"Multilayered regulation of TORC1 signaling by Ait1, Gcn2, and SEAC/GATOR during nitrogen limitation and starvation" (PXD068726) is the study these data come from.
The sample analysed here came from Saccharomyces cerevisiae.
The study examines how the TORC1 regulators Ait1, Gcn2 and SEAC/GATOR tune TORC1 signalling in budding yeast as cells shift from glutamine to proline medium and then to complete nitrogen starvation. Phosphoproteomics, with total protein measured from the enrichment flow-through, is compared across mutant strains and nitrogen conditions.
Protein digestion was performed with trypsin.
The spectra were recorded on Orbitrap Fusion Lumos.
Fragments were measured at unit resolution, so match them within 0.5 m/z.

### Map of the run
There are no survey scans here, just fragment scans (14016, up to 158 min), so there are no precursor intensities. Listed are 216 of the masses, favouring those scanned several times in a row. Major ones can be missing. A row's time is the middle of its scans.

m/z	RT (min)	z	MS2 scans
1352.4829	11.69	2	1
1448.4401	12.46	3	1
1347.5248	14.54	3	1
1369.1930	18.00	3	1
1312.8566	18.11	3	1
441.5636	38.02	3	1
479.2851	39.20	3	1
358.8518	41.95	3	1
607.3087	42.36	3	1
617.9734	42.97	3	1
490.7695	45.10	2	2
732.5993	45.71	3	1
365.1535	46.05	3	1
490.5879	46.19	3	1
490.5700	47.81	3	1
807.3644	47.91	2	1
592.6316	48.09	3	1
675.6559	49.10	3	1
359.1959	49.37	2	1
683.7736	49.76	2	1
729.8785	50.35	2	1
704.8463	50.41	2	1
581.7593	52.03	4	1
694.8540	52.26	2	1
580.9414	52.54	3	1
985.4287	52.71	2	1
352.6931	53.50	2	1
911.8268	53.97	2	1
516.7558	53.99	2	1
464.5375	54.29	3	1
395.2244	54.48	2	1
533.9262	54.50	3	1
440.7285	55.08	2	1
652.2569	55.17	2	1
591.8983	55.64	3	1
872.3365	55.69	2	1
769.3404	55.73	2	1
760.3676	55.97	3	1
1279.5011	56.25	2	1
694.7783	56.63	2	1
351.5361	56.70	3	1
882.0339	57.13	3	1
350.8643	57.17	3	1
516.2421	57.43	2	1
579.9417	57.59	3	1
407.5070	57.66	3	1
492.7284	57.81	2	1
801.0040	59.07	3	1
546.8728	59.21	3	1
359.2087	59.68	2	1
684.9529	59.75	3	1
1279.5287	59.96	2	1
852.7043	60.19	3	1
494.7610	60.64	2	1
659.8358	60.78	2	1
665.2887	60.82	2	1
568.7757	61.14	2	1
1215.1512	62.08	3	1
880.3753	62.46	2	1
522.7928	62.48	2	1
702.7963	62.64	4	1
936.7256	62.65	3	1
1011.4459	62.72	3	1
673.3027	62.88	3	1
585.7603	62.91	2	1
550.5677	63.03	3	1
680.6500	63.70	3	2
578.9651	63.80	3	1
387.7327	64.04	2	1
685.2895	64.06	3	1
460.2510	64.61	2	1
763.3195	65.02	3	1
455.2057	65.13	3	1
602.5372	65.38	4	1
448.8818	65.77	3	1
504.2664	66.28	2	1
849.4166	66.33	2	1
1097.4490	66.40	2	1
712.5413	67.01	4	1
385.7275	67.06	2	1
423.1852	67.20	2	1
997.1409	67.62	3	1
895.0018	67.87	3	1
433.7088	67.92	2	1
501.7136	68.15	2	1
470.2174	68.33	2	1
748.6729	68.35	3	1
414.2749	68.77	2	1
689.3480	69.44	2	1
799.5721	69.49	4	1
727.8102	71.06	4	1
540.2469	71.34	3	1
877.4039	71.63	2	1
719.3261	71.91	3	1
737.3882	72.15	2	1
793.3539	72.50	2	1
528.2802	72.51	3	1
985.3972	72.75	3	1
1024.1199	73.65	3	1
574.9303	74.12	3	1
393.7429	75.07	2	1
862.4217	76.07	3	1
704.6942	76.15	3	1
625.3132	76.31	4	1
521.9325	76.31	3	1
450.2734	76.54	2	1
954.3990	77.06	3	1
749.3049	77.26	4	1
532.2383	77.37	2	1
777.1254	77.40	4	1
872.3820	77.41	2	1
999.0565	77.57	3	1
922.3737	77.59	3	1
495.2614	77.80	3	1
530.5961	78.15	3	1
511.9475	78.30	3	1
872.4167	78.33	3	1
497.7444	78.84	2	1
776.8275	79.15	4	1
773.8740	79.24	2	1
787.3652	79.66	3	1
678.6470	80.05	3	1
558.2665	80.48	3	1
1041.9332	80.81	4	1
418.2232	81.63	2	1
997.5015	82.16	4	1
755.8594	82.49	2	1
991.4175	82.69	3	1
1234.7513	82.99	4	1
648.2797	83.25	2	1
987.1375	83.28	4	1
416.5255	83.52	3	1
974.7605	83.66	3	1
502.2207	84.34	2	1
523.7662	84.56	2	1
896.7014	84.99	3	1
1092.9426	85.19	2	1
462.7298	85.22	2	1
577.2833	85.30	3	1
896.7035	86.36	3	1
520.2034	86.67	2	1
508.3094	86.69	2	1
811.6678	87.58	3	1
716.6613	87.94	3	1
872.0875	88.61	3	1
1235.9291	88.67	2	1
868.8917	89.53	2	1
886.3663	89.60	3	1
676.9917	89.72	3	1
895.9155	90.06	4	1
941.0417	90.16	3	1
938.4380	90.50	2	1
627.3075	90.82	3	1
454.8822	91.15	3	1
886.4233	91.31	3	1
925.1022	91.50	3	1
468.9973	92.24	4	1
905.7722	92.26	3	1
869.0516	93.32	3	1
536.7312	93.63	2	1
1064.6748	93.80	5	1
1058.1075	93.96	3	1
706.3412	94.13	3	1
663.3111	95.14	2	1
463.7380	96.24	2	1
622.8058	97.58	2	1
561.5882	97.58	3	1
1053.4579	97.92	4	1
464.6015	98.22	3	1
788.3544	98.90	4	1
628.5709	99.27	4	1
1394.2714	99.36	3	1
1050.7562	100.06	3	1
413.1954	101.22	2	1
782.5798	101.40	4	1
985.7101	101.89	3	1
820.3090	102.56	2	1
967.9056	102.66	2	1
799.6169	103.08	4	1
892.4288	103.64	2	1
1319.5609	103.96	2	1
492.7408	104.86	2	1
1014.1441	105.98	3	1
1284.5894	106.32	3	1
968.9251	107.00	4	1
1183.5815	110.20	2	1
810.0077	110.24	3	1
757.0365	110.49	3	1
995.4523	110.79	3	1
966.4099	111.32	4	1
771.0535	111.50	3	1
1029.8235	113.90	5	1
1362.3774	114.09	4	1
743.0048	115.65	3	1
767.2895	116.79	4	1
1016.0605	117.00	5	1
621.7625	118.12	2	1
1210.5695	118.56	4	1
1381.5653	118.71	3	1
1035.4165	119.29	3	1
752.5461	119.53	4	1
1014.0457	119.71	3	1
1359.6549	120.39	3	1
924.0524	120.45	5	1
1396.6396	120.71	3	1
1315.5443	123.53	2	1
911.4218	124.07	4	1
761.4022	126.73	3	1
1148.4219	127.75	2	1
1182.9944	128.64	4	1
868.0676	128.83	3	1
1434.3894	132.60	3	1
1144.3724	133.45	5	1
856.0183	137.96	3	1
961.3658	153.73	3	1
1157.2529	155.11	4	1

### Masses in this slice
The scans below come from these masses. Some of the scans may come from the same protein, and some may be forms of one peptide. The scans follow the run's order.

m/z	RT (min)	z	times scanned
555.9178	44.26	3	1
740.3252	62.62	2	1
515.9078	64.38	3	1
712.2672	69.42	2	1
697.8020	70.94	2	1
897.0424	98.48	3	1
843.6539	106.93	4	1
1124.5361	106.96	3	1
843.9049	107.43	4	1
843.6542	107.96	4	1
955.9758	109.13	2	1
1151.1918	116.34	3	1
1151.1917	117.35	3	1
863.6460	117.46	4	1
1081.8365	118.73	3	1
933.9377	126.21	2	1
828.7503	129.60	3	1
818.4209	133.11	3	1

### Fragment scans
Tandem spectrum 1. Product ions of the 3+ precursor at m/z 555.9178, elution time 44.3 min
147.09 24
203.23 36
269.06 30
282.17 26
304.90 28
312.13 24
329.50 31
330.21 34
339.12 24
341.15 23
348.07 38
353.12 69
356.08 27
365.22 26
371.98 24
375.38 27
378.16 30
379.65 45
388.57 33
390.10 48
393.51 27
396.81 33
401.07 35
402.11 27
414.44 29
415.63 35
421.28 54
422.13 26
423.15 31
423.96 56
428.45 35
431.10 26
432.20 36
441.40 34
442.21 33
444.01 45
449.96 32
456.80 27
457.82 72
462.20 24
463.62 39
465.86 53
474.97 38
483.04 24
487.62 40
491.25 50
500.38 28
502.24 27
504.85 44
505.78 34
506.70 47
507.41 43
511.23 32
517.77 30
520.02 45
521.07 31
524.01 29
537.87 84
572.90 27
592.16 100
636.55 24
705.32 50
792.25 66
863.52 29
Identified fragments: b7-H3PO4++ or y6++ at 353.12, b8-H3PO4++ at 388.57, y3 at 390.10, y7++ at 396.81, y8++ or b9-H3PO4++ at 432.20, b10++ at 537.87, y5 at 592.16, y6 at 705.32, y7 at 792.25
Rank 1: HGKT[Phospho]PSDASISDQSR
Reliability: favoured, 70%
Not ruled out: HGKTPS[Phospho]DASISDQSR (outside chance, 30%)
Protein: Kelch repeat-containing protein 1 (KEL1, P38853)

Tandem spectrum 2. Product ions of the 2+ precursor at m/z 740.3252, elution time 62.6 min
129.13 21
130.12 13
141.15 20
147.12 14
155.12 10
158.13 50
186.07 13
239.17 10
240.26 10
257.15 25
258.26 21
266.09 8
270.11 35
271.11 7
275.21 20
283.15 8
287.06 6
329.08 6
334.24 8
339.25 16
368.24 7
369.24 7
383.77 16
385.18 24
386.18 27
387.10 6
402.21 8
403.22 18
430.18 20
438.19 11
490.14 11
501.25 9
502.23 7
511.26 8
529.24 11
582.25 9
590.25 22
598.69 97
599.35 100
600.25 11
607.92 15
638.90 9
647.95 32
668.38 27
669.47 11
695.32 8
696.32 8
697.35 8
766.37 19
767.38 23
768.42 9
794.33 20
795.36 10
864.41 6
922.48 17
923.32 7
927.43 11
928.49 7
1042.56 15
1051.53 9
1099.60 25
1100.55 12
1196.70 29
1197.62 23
Identified fragments: y1-H2O at 129.13, y1 at 147.12, a2 at 158.13, b2 at 186.07, y2-H2O at 257.15, b3-NH3 at 266.09, y2 at 275.21, b3 at 283.15, y6++ at 383.77, y3-H2O at 385.18, y3-NH3 at 386.18, y3-NH3 13C at 387.10, y3 at 403.22, b5-NH3 at 438.19, y5 at 599.35, y5 13C at 600.25, y11++ at 647.95, y6-H3PO4 at 668.38, y6-H3PO4 13C at 669.47, b7-H2O at 696.32, b7-NH3 at 697.35, y6 at 766.37, y7-H3PO4 at 767.38, y7-H3PO4 13C at 768.42, b8-NH3 at 864.41, y8-H3PO4 at 927.43, y8-H3PO4 13C at 928.49, y9-H3PO4 at 1042.56, y10-H3PO4 at 1099.60, y10-H3PO4 13C at 1100.55
Rank 1: NAPGDC[Carbamidomethyl]VS[Phospho]PVQQK
Reliability: secure, 99%
Protein: Morphogenesis-related protein MSB1 (MSB1, P21339)

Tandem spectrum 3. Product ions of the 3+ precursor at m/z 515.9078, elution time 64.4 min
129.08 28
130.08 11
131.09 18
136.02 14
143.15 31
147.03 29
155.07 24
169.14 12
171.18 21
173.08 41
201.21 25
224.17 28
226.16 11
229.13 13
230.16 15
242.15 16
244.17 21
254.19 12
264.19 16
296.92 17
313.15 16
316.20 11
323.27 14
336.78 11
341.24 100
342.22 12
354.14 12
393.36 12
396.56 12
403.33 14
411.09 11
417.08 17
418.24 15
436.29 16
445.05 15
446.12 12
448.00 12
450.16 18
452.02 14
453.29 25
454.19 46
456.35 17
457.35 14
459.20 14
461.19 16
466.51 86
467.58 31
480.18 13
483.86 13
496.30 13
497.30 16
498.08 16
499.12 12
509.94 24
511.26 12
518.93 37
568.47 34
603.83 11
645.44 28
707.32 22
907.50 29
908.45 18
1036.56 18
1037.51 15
Identified fragments: y1-H2O at 129.08, y1 at 147.03, y2-H2O at 226.16, b3-H3PO4 at 242.15, y2 at 244.17, b4-H3PO4 at 313.15, y3 at 341.24, y6++ at 354.14, b4 at 411.09, y8++ at 454.19, y9++ at 518.93, y10++ at 568.47, y6 at 707.32, y8 at 907.50, y8 13C at 908.45, y9 at 1036.56, y9 13C at 1037.51
Rank 1: AS[Phospho]TAVESLDNHPPK
Reliability: uncertain, 55%
Not ruled out: AST[Phospho]AVESLDNHPPK (uncertain, 45%)
Protein: Inorganic phosphate transporter PHO84 (PHO84, P25297)

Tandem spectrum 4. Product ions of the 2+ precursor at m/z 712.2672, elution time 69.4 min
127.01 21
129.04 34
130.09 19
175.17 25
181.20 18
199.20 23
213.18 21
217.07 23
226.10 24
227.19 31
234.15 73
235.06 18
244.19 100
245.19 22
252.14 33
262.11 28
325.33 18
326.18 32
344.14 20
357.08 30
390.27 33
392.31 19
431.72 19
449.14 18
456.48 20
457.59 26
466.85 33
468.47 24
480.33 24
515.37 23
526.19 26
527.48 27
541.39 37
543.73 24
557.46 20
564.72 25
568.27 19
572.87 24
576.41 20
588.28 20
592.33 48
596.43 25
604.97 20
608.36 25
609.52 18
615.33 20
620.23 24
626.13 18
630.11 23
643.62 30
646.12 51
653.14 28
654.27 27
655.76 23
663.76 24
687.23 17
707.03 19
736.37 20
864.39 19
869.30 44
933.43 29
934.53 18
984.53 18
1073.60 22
Identified fragments: y1 at 175.17, b2-H3PO4 at 181.20, y2 at 262.11, y3 at 390.27, b6-H3PO4 at 541.39
Rank 1: T[Phospho]PSDASIS[Phospho]DQSR
Reliability: outside chance, 30%
Not ruled out: T[Phospho]PSDAS[Phospho]ISDQSR (outside chance, 25%); TPS[Phospho]DAS[Phospho]ISDQSR (outside chance, 15%); TPS[Phospho]DASIS[Phospho]DQSR (outside chance, 10%)
Protein: Kelch repeat-containing protein 1 (KEL1, P38853)

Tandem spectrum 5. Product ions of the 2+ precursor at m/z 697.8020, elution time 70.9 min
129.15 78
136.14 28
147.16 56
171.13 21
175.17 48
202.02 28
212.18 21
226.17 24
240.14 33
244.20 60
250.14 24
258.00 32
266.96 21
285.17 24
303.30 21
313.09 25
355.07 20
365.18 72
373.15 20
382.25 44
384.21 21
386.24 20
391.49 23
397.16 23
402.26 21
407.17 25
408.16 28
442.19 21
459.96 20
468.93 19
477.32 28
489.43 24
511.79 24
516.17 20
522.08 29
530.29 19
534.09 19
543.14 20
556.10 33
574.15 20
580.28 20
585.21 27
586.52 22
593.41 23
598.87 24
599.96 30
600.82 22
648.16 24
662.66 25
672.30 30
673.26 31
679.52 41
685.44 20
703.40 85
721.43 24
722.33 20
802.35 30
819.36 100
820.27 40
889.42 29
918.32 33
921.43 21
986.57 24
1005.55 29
Identified fragments: y1-H2O at 129.15, y1 or a2 at 147.16, b2 at 175.17, y2-H2O at 226.17, y2 at 244.20, b4-NH3 at 373.15, y8++ at 459.96, b5 at 477.32, y5 at 585.21, y6 at 672.30, y7-H3PO4 at 721.43, y7 at 819.36, y7 13C at 820.27, y8 at 918.32, y9 at 1005.55
Rank 1: SSTNSVFSSSS[Phospho]PK
Reliability: probable, 85%
Not ruled out: SSTNSVFSSS[Phospho]SPK (outside chance, 5%)
Protein: Mitochondrial F-box protein MFB1 (MFB1, Q04922)

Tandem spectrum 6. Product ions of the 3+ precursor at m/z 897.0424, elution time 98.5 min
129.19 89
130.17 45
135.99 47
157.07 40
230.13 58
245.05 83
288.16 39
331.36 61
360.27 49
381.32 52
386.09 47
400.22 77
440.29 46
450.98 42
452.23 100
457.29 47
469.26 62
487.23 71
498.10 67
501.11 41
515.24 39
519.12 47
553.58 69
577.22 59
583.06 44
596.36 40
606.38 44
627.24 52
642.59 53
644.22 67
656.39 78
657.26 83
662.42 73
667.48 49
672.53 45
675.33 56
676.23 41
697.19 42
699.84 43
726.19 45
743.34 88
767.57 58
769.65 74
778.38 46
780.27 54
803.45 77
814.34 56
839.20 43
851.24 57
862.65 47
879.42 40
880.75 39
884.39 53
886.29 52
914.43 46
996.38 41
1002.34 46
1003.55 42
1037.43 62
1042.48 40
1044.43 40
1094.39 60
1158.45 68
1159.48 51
Identified fragments: y3 at 331.36, y4-H3PO4 at 400.22, y5-H3PO4 at 487.23, y4 at 498.10, b6 at 644.22, y6 at 656.39, b7 at 743.34, y7 at 803.45, b8 at 814.34, b17++ at 879.42, y16++ at 880.75, y9 at 1002.34, y11 at 1158.45, y11 13C at 1159.48
Rank 1: VEEDGNVADEDDEIGVAQM[Oxidation]ASS[Phospho]PSK picked at isotope +1
Reliability: secure, 98%
Protein: Kelch repeat-containing protein 1 (KEL1, P38853)

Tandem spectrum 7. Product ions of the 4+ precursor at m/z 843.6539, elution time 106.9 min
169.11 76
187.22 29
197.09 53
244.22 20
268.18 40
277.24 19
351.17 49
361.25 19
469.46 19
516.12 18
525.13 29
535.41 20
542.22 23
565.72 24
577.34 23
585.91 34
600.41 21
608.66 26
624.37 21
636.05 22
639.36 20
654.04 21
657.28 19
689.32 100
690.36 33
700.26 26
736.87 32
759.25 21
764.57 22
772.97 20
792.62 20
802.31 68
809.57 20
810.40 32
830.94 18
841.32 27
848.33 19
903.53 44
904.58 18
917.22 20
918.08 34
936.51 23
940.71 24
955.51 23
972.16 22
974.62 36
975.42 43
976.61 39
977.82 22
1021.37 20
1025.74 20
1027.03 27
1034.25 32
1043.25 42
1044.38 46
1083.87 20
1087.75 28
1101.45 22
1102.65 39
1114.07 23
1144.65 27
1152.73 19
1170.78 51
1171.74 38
Identified fragments: y3 at 361.25, y11++ at 585.91, y5-H2O at 600.41, a6 or b17+++ at 639.36, y6 at 689.32, y6 13C at 690.36, b14-H3PO4++ at 759.25, y7 at 802.31, y8 at 903.53, y8 13C at 904.58, y9 at 974.62, y20++ at 1044.38, b20++ or b21-H3PO4++ at 1101.45, y11-H2O at 1152.73, y11 at 1170.78, y11 13C at 1171.74
Rank 1: KKGS[Phospho]GEDDEEETETTPTSTVPVATIAQETLK
Reliability: outside chance, 30%
Not ruled out: KKGSGEDDEEETETT[Phospho]PTSTVPVATIAQETLK (outside chance, 20%); KKGSGEDDEEET[Phospho]ETTPTSTVPVATIAQETLK (outside chance, 15%); KKGSGEDDEEETET[Phospho]TPTSTVPVATIAQETLK (outside chance, 10%)
Protein: Cap-associated protein CAF20 (CAF20, P12962), if the peptide is right

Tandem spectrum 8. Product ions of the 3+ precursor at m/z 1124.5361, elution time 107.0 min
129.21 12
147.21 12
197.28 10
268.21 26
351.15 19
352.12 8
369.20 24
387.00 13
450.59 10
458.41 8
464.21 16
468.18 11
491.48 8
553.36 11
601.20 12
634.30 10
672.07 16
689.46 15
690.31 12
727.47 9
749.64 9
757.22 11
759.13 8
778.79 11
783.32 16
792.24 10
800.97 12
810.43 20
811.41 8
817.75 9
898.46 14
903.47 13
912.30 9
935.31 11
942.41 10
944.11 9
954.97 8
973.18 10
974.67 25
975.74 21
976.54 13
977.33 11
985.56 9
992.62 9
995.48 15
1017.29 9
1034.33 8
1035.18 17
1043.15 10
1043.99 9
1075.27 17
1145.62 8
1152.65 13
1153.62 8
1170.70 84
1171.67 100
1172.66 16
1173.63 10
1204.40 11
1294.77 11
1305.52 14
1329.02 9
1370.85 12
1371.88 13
Identified fragments: b2++ or y1-H2O at 129.21, y1 at 147.21, b5 at 458.41, y6 at 689.46, b16-H2O++ at 898.46, y8 at 903.47, y9 at 974.67, b18-H2O++ at 992.62, y19++ at 1034.33, y11-H2O at 1152.65, y11-H2O 13C at 1153.62, y11 at 1170.70, b11 at 1204.40, b12 at 1305.52, y13 at 1370.85, y13 13C at 1371.88
Rank 1: KKGSGEDDEEETETT[Phospho]PTSTVPVATIAQETLK
Reliability: outside chance, 35%
Not ruled out: KKGSGEDDEEETET[Phospho]TPTSTVPVATIAQETLK (outside chance, 20%); KKGSGEDDEEETETTPTS[Phospho]TVPVATIAQETLK (outside chance, 15%); KKGSGEDDEEETETTPT[Phospho]STVPVATIAQETLK (outside chance, 5%)
Protein: Cap-associated protein CAF20 (CAF20, P12962), if the peptide is right

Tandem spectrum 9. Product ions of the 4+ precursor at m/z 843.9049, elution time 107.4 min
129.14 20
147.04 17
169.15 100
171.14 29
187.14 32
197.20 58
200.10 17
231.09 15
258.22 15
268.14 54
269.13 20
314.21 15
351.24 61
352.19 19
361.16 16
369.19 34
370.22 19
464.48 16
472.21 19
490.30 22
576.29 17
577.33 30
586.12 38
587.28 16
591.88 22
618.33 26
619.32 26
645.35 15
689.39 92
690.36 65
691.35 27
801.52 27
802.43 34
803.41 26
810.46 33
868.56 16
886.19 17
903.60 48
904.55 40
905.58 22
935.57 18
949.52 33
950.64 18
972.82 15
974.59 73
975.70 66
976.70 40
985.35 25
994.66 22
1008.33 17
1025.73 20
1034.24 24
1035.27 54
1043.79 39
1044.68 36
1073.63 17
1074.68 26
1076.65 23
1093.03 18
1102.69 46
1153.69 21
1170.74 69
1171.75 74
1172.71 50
Identified fragments: y1-H2O or b2++ at 129.14, y1 at 147.04, b3 at 314.21, y3 at 361.16, y4 at 490.30, y11++ at 586.12, y5 at 618.33, y6 at 689.39, y7 at 802.43, y8 at 903.60, y9 at 974.59, y19-H3PO4++ at 985.35, y19++ at 1034.24, y10 at 1073.63, y11-NH3 at 1153.69, y11 at 1170.74
Rank 1: KKGSGEDDEEETETT[Phospho]PTSTVPVATIAQETLK picked at isotope +1
Reliability: outside chance, 25%
Not ruled out: KKGS[Phospho]GEDDEEETETTPTSTVPVATIAQETLK picked at isotope +1 (outside chance, 20%); KKGSGEDDEEETETTPTS[Phospho]TVPVATIAQETLK picked at isotope +1 (outside chance, 15%); KKGSGEDDEEETETTPT[Phospho]STVPVATIAQETLK picked at isotope +1 (outside chance, 10%)
Protein: Cap-associated protein CAF20 (CAF20, P12962), if the peptide is right

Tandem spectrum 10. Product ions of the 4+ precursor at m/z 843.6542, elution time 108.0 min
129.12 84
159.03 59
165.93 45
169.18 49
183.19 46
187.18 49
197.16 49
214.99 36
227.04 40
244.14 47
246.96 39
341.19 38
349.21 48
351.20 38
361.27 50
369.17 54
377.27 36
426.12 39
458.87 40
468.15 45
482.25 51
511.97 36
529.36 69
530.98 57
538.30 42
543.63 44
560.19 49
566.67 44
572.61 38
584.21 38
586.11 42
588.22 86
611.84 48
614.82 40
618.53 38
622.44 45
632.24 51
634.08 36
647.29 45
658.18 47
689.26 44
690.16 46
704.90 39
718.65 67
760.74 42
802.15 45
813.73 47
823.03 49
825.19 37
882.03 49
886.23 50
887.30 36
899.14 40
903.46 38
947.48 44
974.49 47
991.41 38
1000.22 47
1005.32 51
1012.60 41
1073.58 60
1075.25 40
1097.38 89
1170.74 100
Identified fragments: y1-H2O or b2++ at 129.12, y3 at 361.27, b10++ at 538.30, y5 at 618.53, y6 at 689.26, y8 at 903.46, y9 at 974.49, y10 at 1073.58, y11 at 1170.74
Rank 1: KKGSGEDDEEETETT[Phospho]PTSTVPVATIAQETLK
Reliability: outside chance, 35%
Not ruled out: KKGSGEDDEEETETTPTS[Phospho]TVPVATIAQETLK (outside chance, 10%); KKGSGEDDEEETET[Phospho]TPTSTVPVATIAQETLK (outside chance, 10%); KKGSGEDDEEET[Phospho]ETTPTSTVPVATIAQETLK (outside chance, 10%)
Protein: Cap-associated protein CAF20 (CAF20, P12962), if the peptide is right

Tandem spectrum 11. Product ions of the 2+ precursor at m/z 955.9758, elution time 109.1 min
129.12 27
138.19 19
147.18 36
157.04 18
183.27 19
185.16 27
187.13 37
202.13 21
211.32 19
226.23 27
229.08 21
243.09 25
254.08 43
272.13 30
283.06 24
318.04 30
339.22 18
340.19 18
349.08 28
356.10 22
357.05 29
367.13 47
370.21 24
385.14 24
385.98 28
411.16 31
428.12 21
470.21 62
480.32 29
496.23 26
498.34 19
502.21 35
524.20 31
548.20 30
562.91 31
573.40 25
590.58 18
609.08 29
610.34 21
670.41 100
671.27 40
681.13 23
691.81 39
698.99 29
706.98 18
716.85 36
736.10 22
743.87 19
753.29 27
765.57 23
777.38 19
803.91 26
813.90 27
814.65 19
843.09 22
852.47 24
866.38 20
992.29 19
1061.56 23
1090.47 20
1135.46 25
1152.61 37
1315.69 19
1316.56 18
Identified fragments: y1-H2O at 129.12, y1 at 147.18, a2 at 183.27, b2 at 211.32, b4-H2O at 367.13, y3-H2O at 370.21, b4 at 385.14, b5-H2O at 480.32, b5 at 498.34, y4 at 502.21, y5 at 573.40, y6 at 670.41, y6 13C at 671.27, y7-H3PO4 at 753.29, y8-H3PO4 at 866.38, y9-NH3 at 1061.56, y11-H3PO4 at 1152.61, y12-H3PO4 at 1315.69, y12-H3PO4 13C at 1316.56
Rank 1: IPSSIYGDNLT[Phospho]PANQIK
Reliability: secure, 99%
Protein: Kelch repeat-containing protein 1 (KEL1, P38853)

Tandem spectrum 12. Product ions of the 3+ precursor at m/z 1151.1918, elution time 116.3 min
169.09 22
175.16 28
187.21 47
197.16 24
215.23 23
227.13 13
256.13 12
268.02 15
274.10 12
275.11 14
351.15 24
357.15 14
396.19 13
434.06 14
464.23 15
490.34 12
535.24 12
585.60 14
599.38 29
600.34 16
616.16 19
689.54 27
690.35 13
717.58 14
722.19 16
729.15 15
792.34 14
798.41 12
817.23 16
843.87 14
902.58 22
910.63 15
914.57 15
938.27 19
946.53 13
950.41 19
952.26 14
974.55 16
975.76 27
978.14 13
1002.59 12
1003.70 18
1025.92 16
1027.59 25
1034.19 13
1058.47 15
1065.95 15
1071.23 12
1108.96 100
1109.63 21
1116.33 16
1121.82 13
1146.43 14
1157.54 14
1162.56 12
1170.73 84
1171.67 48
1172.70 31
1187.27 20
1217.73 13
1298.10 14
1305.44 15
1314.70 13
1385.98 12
Identified fragments: y4 at 490.34, y6 at 689.54, y6 13C at 690.35, b8 at 817.23, b9 at 946.53, y9 at 974.55, b10-NH3 at 1058.47, y30+++ at 1108.96, y11 at 1170.73, y11 13C at 1171.67, b12 at 1305.44
Rank 1: KKGSGEDDEEETETT[Phospho]PTS[Phospho]TVPVATIAQETLK
Reliability: outside chance, 15%
Not ruled out: KKGSGEDDEEETETT[Phospho]PTST[Phospho]VPVATIAQETLK (outside chance, 15%); KKGSGEDDEEETET[Phospho]T[Phospho]PTSTVPVATIAQETLK (outside chance, 10%); KKGSGEDDEEETETT[Phospho]PT[Phospho]STVPVATIAQETLK (outside chance, 10%)
Protein: Cap-associated protein CAF20 (CAF20, P12962), if the peptide is right

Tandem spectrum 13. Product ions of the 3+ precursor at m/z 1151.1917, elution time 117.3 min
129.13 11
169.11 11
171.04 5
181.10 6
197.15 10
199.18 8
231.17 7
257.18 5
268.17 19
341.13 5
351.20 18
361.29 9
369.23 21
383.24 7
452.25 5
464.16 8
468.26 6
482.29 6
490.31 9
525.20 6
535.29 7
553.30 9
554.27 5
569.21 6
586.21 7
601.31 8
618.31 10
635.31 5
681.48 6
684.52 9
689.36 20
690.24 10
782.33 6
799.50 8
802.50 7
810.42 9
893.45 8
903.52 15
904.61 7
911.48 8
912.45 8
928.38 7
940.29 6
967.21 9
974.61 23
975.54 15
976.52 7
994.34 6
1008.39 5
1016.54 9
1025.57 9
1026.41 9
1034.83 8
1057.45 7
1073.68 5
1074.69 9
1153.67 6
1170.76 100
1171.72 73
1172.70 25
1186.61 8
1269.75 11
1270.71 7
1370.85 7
Identified fragments: y1-H2O or b2++ at 129.13, y3++ at 181.10, b2 at 257.18, y3 at 361.29, b4-H3PO4 at 383.24, y8++ at 452.25, b4-NH3 at 464.16, y4 at 490.31, y5-NH3 at 601.31, y5 at 618.31, y12++ at 635.31, y6 at 689.36, y6 13C at 690.24, b7 at 782.33, b14-H2O++ or b8-H3PO4 at 799.50, y7 at 802.50, y8 at 903.52, y8 13C at 904.61, b9-H3PO4 at 928.38, y9 at 974.61, y9 13C at 975.54, b9-H2O at 1008.39, b10-H3PO4 at 1057.45, y10 at 1073.68, y11-NH3 at 1153.67, y11 at 1170.76, y11 13C at 1171.72, b11-H3PO4 at 1186.61, y12 at 1269.75, y12 13C at 1270.71, y13 at 1370.85
Rank 1: KKGS[Phospho]GEDDEEETETT[Phospho]PTSTVPVATIAQETLK
Reliability: uncertain, 50%
Not ruled out: KKGS[Phospho]GEDDEEETET[Phospho]TPTSTVPVATIAQETLK (outside chance, 10%); KKGS[Phospho]GEDDEEETETTPTS[Phospho]TVPVATIAQETLK (outside chance, 10%); KKGS[Phospho]GEDDEEETETTPT[Phospho]STVPVATIAQETLK (outside chance, 10%)
Protein: Cap-associated protein CAF20 (CAF20, P12962), if the peptide is right

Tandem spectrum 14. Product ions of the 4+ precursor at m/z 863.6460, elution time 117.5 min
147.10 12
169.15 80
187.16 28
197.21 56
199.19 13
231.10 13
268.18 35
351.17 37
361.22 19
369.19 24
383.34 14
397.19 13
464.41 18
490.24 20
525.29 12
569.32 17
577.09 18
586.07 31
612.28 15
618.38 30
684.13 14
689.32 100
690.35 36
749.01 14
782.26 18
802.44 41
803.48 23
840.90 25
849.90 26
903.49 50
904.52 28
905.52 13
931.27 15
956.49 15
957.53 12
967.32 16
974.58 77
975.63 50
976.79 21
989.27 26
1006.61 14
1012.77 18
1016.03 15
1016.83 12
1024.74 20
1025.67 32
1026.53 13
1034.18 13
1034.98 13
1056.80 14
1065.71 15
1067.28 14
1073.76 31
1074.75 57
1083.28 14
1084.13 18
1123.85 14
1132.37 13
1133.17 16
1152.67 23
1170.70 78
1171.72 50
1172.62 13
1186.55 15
Identified fragments: y1 at 147.10, y3 at 361.22, b4-H3PO4 at 383.34, y4 at 490.24, b6-H3PO4 at 569.32, y11++ at 586.07, y5 at 618.38, y6 at 689.32, y6 13C at 690.35, b7 at 782.26, y7 at 802.44, y7 13C at 803.48, b15-H3PO4++ at 849.90, y8 at 903.49, y8 13C at 904.52, y9 at 974.58, y9 13C at 975.63, y19++ at 1034.18, y10 at 1073.76, y11-H2O at 1152.67, y11 at 1170.70, y11 13C at 1171.72, b11-H3PO4 at 1186.55
Rank 1: KKGS[Phospho]GEDDEEETETT[Phospho]PTSTVPVATIAQETLK
Reliability: uncertain, 40%
Not ruled out: KKGS[Phospho]GEDDEEET[Phospho]ETTPTSTVPVATIAQETLK (outside chance, 15%); KKGS[Phospho]GEDDEEETET[Phospho]TPTSTVPVATIAQETLK (outside chance, 10%); KKGSGEDDEEET[Phospho]ETT[Phospho]PTSTVPVATIAQETLK (outside chance, 5%)
Protein: Cap-associated protein CAF20 (CAF20, P12962), if the peptide is right

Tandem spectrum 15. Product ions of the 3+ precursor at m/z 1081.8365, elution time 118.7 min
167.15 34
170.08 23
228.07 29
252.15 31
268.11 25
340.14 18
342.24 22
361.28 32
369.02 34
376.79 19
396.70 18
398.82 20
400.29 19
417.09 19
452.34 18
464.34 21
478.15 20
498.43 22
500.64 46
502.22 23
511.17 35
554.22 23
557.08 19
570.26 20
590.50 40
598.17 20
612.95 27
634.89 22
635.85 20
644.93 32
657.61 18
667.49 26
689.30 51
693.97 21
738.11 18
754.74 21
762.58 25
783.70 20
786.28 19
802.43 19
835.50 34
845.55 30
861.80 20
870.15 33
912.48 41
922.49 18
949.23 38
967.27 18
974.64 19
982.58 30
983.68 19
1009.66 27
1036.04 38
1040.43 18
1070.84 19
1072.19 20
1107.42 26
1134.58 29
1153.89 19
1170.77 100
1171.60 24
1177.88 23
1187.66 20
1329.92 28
Identified fragments: y3 at 361.28, y8++ at 452.34, b7 or y6 at 689.30, y7 at 802.43, y17-H3PO4++ at 870.15, y9 at 974.64, y11 at 1170.77, y11 13C at 1171.60
Rank 1: KGSGEDDEEETETT[Phospho]PTSTVPVATIAQETLK
Reliability: outside chance, 20%
Not ruled out: KGSGEDDEEETETTPTS[Phospho]TVPVATIAQETLK (outside chance, 20%); KGS[Phospho]GEDDEEETETTPTSTVPVATIAQETLK (outside chance, 15%); KGSGEDDEEETETTPTST[Phospho]VPVATIAQETLK (outside chance, 10%)
Protein: Cap-associated protein CAF20 (CAF20, P12962), if the peptide is right

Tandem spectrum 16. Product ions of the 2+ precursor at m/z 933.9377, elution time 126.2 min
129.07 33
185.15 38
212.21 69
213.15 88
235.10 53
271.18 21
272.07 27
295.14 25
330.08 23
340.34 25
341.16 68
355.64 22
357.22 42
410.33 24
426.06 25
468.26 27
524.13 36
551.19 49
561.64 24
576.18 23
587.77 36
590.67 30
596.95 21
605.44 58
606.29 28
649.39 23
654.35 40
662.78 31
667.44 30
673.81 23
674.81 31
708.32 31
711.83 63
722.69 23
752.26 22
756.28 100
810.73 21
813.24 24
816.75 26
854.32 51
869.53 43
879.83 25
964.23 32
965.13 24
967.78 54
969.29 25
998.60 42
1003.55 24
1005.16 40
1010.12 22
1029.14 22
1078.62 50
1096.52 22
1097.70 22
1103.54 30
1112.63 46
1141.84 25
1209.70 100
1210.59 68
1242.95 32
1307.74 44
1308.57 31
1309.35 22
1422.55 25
Identified fragments: y1-H2O at 129.07, b2 at 235.10, b3-H2O at 330.08, y3-NH3 at 340.34, y3 at 357.22, y4 at 524.13, y10-H2O++ at 596.95, y11++ at 654.35, y12-H3PO4++ at 662.78, y7-H3PO4 at 756.28, y14++ at 816.75, y7 at 854.32, y8-H3PO4 at 869.53, y9-H3PO4 at 998.60, y9 at 1096.52, y10-H3PO4 at 1112.63, y11-H3PO4 at 1209.70, y11 at 1307.74, y11 13C at 1308.57, y12 at 1422.55
Rank 1: FSIPDPNEISQDS[Phospho]PLK
Reliability: secure, 99%
Protein: Factor interacting with REF2 (FIR1, P40020)

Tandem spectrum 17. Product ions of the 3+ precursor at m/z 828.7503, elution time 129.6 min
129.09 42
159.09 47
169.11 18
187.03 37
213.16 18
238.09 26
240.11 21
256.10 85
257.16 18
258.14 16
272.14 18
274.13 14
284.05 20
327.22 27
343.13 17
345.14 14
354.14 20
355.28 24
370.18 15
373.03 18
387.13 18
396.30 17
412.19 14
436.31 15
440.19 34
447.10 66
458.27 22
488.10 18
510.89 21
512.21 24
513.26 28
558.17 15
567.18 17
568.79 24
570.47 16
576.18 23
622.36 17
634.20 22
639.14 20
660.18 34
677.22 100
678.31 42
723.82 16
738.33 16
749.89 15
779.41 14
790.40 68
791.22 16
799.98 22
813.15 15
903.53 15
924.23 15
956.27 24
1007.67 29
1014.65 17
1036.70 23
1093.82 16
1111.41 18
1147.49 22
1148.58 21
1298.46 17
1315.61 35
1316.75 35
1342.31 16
Identified fragments: y1-H2O at 129.09, a2 at 159.09, b2-H2O at 169.11, b2 at 187.03, b3-H2O at 256.10, b3 at 274.13, a4 at 345.14, b4 or y3-NH3 at 373.03, y4 at 447.10, a5 at 458.27, y5-H2O at 558.17, y5 at 576.18, y6-NH3 or b13-H2O++ at 660.18, y6 at 677.22, y6 13C at 678.31, y7 at 790.40, y7 13C at 791.22, y14++ at 799.98, y8 at 903.53, y17++ at 956.27, y19-H3PO4++ at 1007.67, y10 at 1147.49, y12-H3PO4 at 1315.61, y12-H3PO4 13C at 1316.75
Rank 1: VSSVLSALEGKS[Phospho]VDELITEGNEK
Reliability: probable, 90%
Not ruled out: VSSVLS[Phospho]ALEGKSVDELITEGNEK (outside chance, 10%)
Protein: Large ribosomal subunit protein P2A (RPP2A, P05319)

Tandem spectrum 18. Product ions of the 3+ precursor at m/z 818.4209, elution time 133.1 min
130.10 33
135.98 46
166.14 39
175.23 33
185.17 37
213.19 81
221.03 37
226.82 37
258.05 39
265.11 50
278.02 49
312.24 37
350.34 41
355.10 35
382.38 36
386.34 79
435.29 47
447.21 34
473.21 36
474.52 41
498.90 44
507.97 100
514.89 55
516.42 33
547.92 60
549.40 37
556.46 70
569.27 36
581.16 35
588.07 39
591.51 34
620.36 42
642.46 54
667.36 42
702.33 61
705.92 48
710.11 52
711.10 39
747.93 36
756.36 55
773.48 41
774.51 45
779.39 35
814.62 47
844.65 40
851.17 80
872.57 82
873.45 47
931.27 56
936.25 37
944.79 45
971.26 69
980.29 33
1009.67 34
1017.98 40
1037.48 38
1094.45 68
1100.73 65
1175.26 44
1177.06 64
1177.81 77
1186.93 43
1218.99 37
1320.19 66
Identified fragments: b2 at 258.05, b3 at 386.34, b4 at 473.21, y4 at 474.52, b9-H3PO4++ at 507.97, y6 at 702.33, y7 at 773.48, y8 at 872.57, y8 13C at 873.45, y10 at 1100.73
Rank 1: RTQST[Phospho]QENSLQEVVAIDTLLK
Reliability: uncertain, 50%
Not ruled out: RTQSTQENS[Phospho]LQEVVAIDTLLK (outside chance, 30%); RTQS[Phospho]TQENSLQEVVAIDTLLK (outside chance, 20%)
Protein: Protein SRL3 (SRL3, P36167)

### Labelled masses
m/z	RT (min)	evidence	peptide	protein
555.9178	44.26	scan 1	HGKT[Phospho]PSDASISDQSR (site uncertain)	KEL1
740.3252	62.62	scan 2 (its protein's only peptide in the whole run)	NAPGDC[Carbamidomethyl]VS[Phospho]PVQQK	MSB1 (rests on one peptide)
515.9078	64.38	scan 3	AS[Phospho]TAVESLDNHPPK (site uncertain)	PHO84
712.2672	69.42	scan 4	T[Phospho]PSDASIS[Phospho]DQSR (site uncertain)	KEL1
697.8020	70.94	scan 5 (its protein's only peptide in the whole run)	SSTNSVFSSSS[Phospho]PK (site uncertain)	MFB1 (rests on one peptide)
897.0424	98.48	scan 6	VEEDGNVADEDDEIGVAQM[Oxidation]ASS[Phospho]PSK picked at isotope +1	KEL1
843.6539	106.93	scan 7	KKGS[Phospho]GEDDEEETETTPTSTVPVATIAQETLK (only a guess)	CAF20, if the peptide is right
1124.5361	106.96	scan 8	KKGSGEDDEEETETT[Phospho]PTSTVPVATIAQETLK (only a guess)	CAF20, if the peptide is right
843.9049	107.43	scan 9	KKGSGEDDEEETETT[Phospho]PTSTVPVATIAQETLK picked at isotope +1 (only a guess)	CAF20, if the peptide is right
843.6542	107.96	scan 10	KKGSGEDDEEETETT[Phospho]PTSTVPVATIAQETLK (only a guess)	CAF20, if the peptide is right
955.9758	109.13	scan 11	IPSSIYGDNLT[Phospho]PANQIK	KEL1
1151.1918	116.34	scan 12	KKGSGEDDEEETETT[Phospho]PTS[Phospho]TVPVATIAQETLK (only a guess)	CAF20, if the peptide is right
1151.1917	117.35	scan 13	KKGS[Phospho]GEDDEEETETT[Phospho]PTSTVPVATIAQETLK (only a guess)	CAF20, if the peptide is right
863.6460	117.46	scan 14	KKGS[Phospho]GEDDEEETETT[Phospho]PTSTVPVATIAQETLK (only a guess)	CAF20, if the peptide is right
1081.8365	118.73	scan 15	KGSGEDDEEETETT[Phospho]PTSTVPVATIAQETLK (only a guess)	CAF20, if the peptide is right
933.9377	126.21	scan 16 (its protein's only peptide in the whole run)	FSIPDPNEISQDS[Phospho]PLK	FIR1 (rests on one peptide)
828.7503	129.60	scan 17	VSSVLSALEGKS[Phospho]VDELITEGNEK (site uncertain)	RPP2A
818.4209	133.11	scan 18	RTQST[Phospho]QENSLQEVVAIDTLLK (site uncertain)	SRL3

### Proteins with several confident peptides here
- Scans 1, 4, 6 and 11: 4 peptides of Kelch repeat-containing protein 1 (KEL1, P38853). These scans cover residues 15-29, 594-610 and 668-692 of its 1164 residues.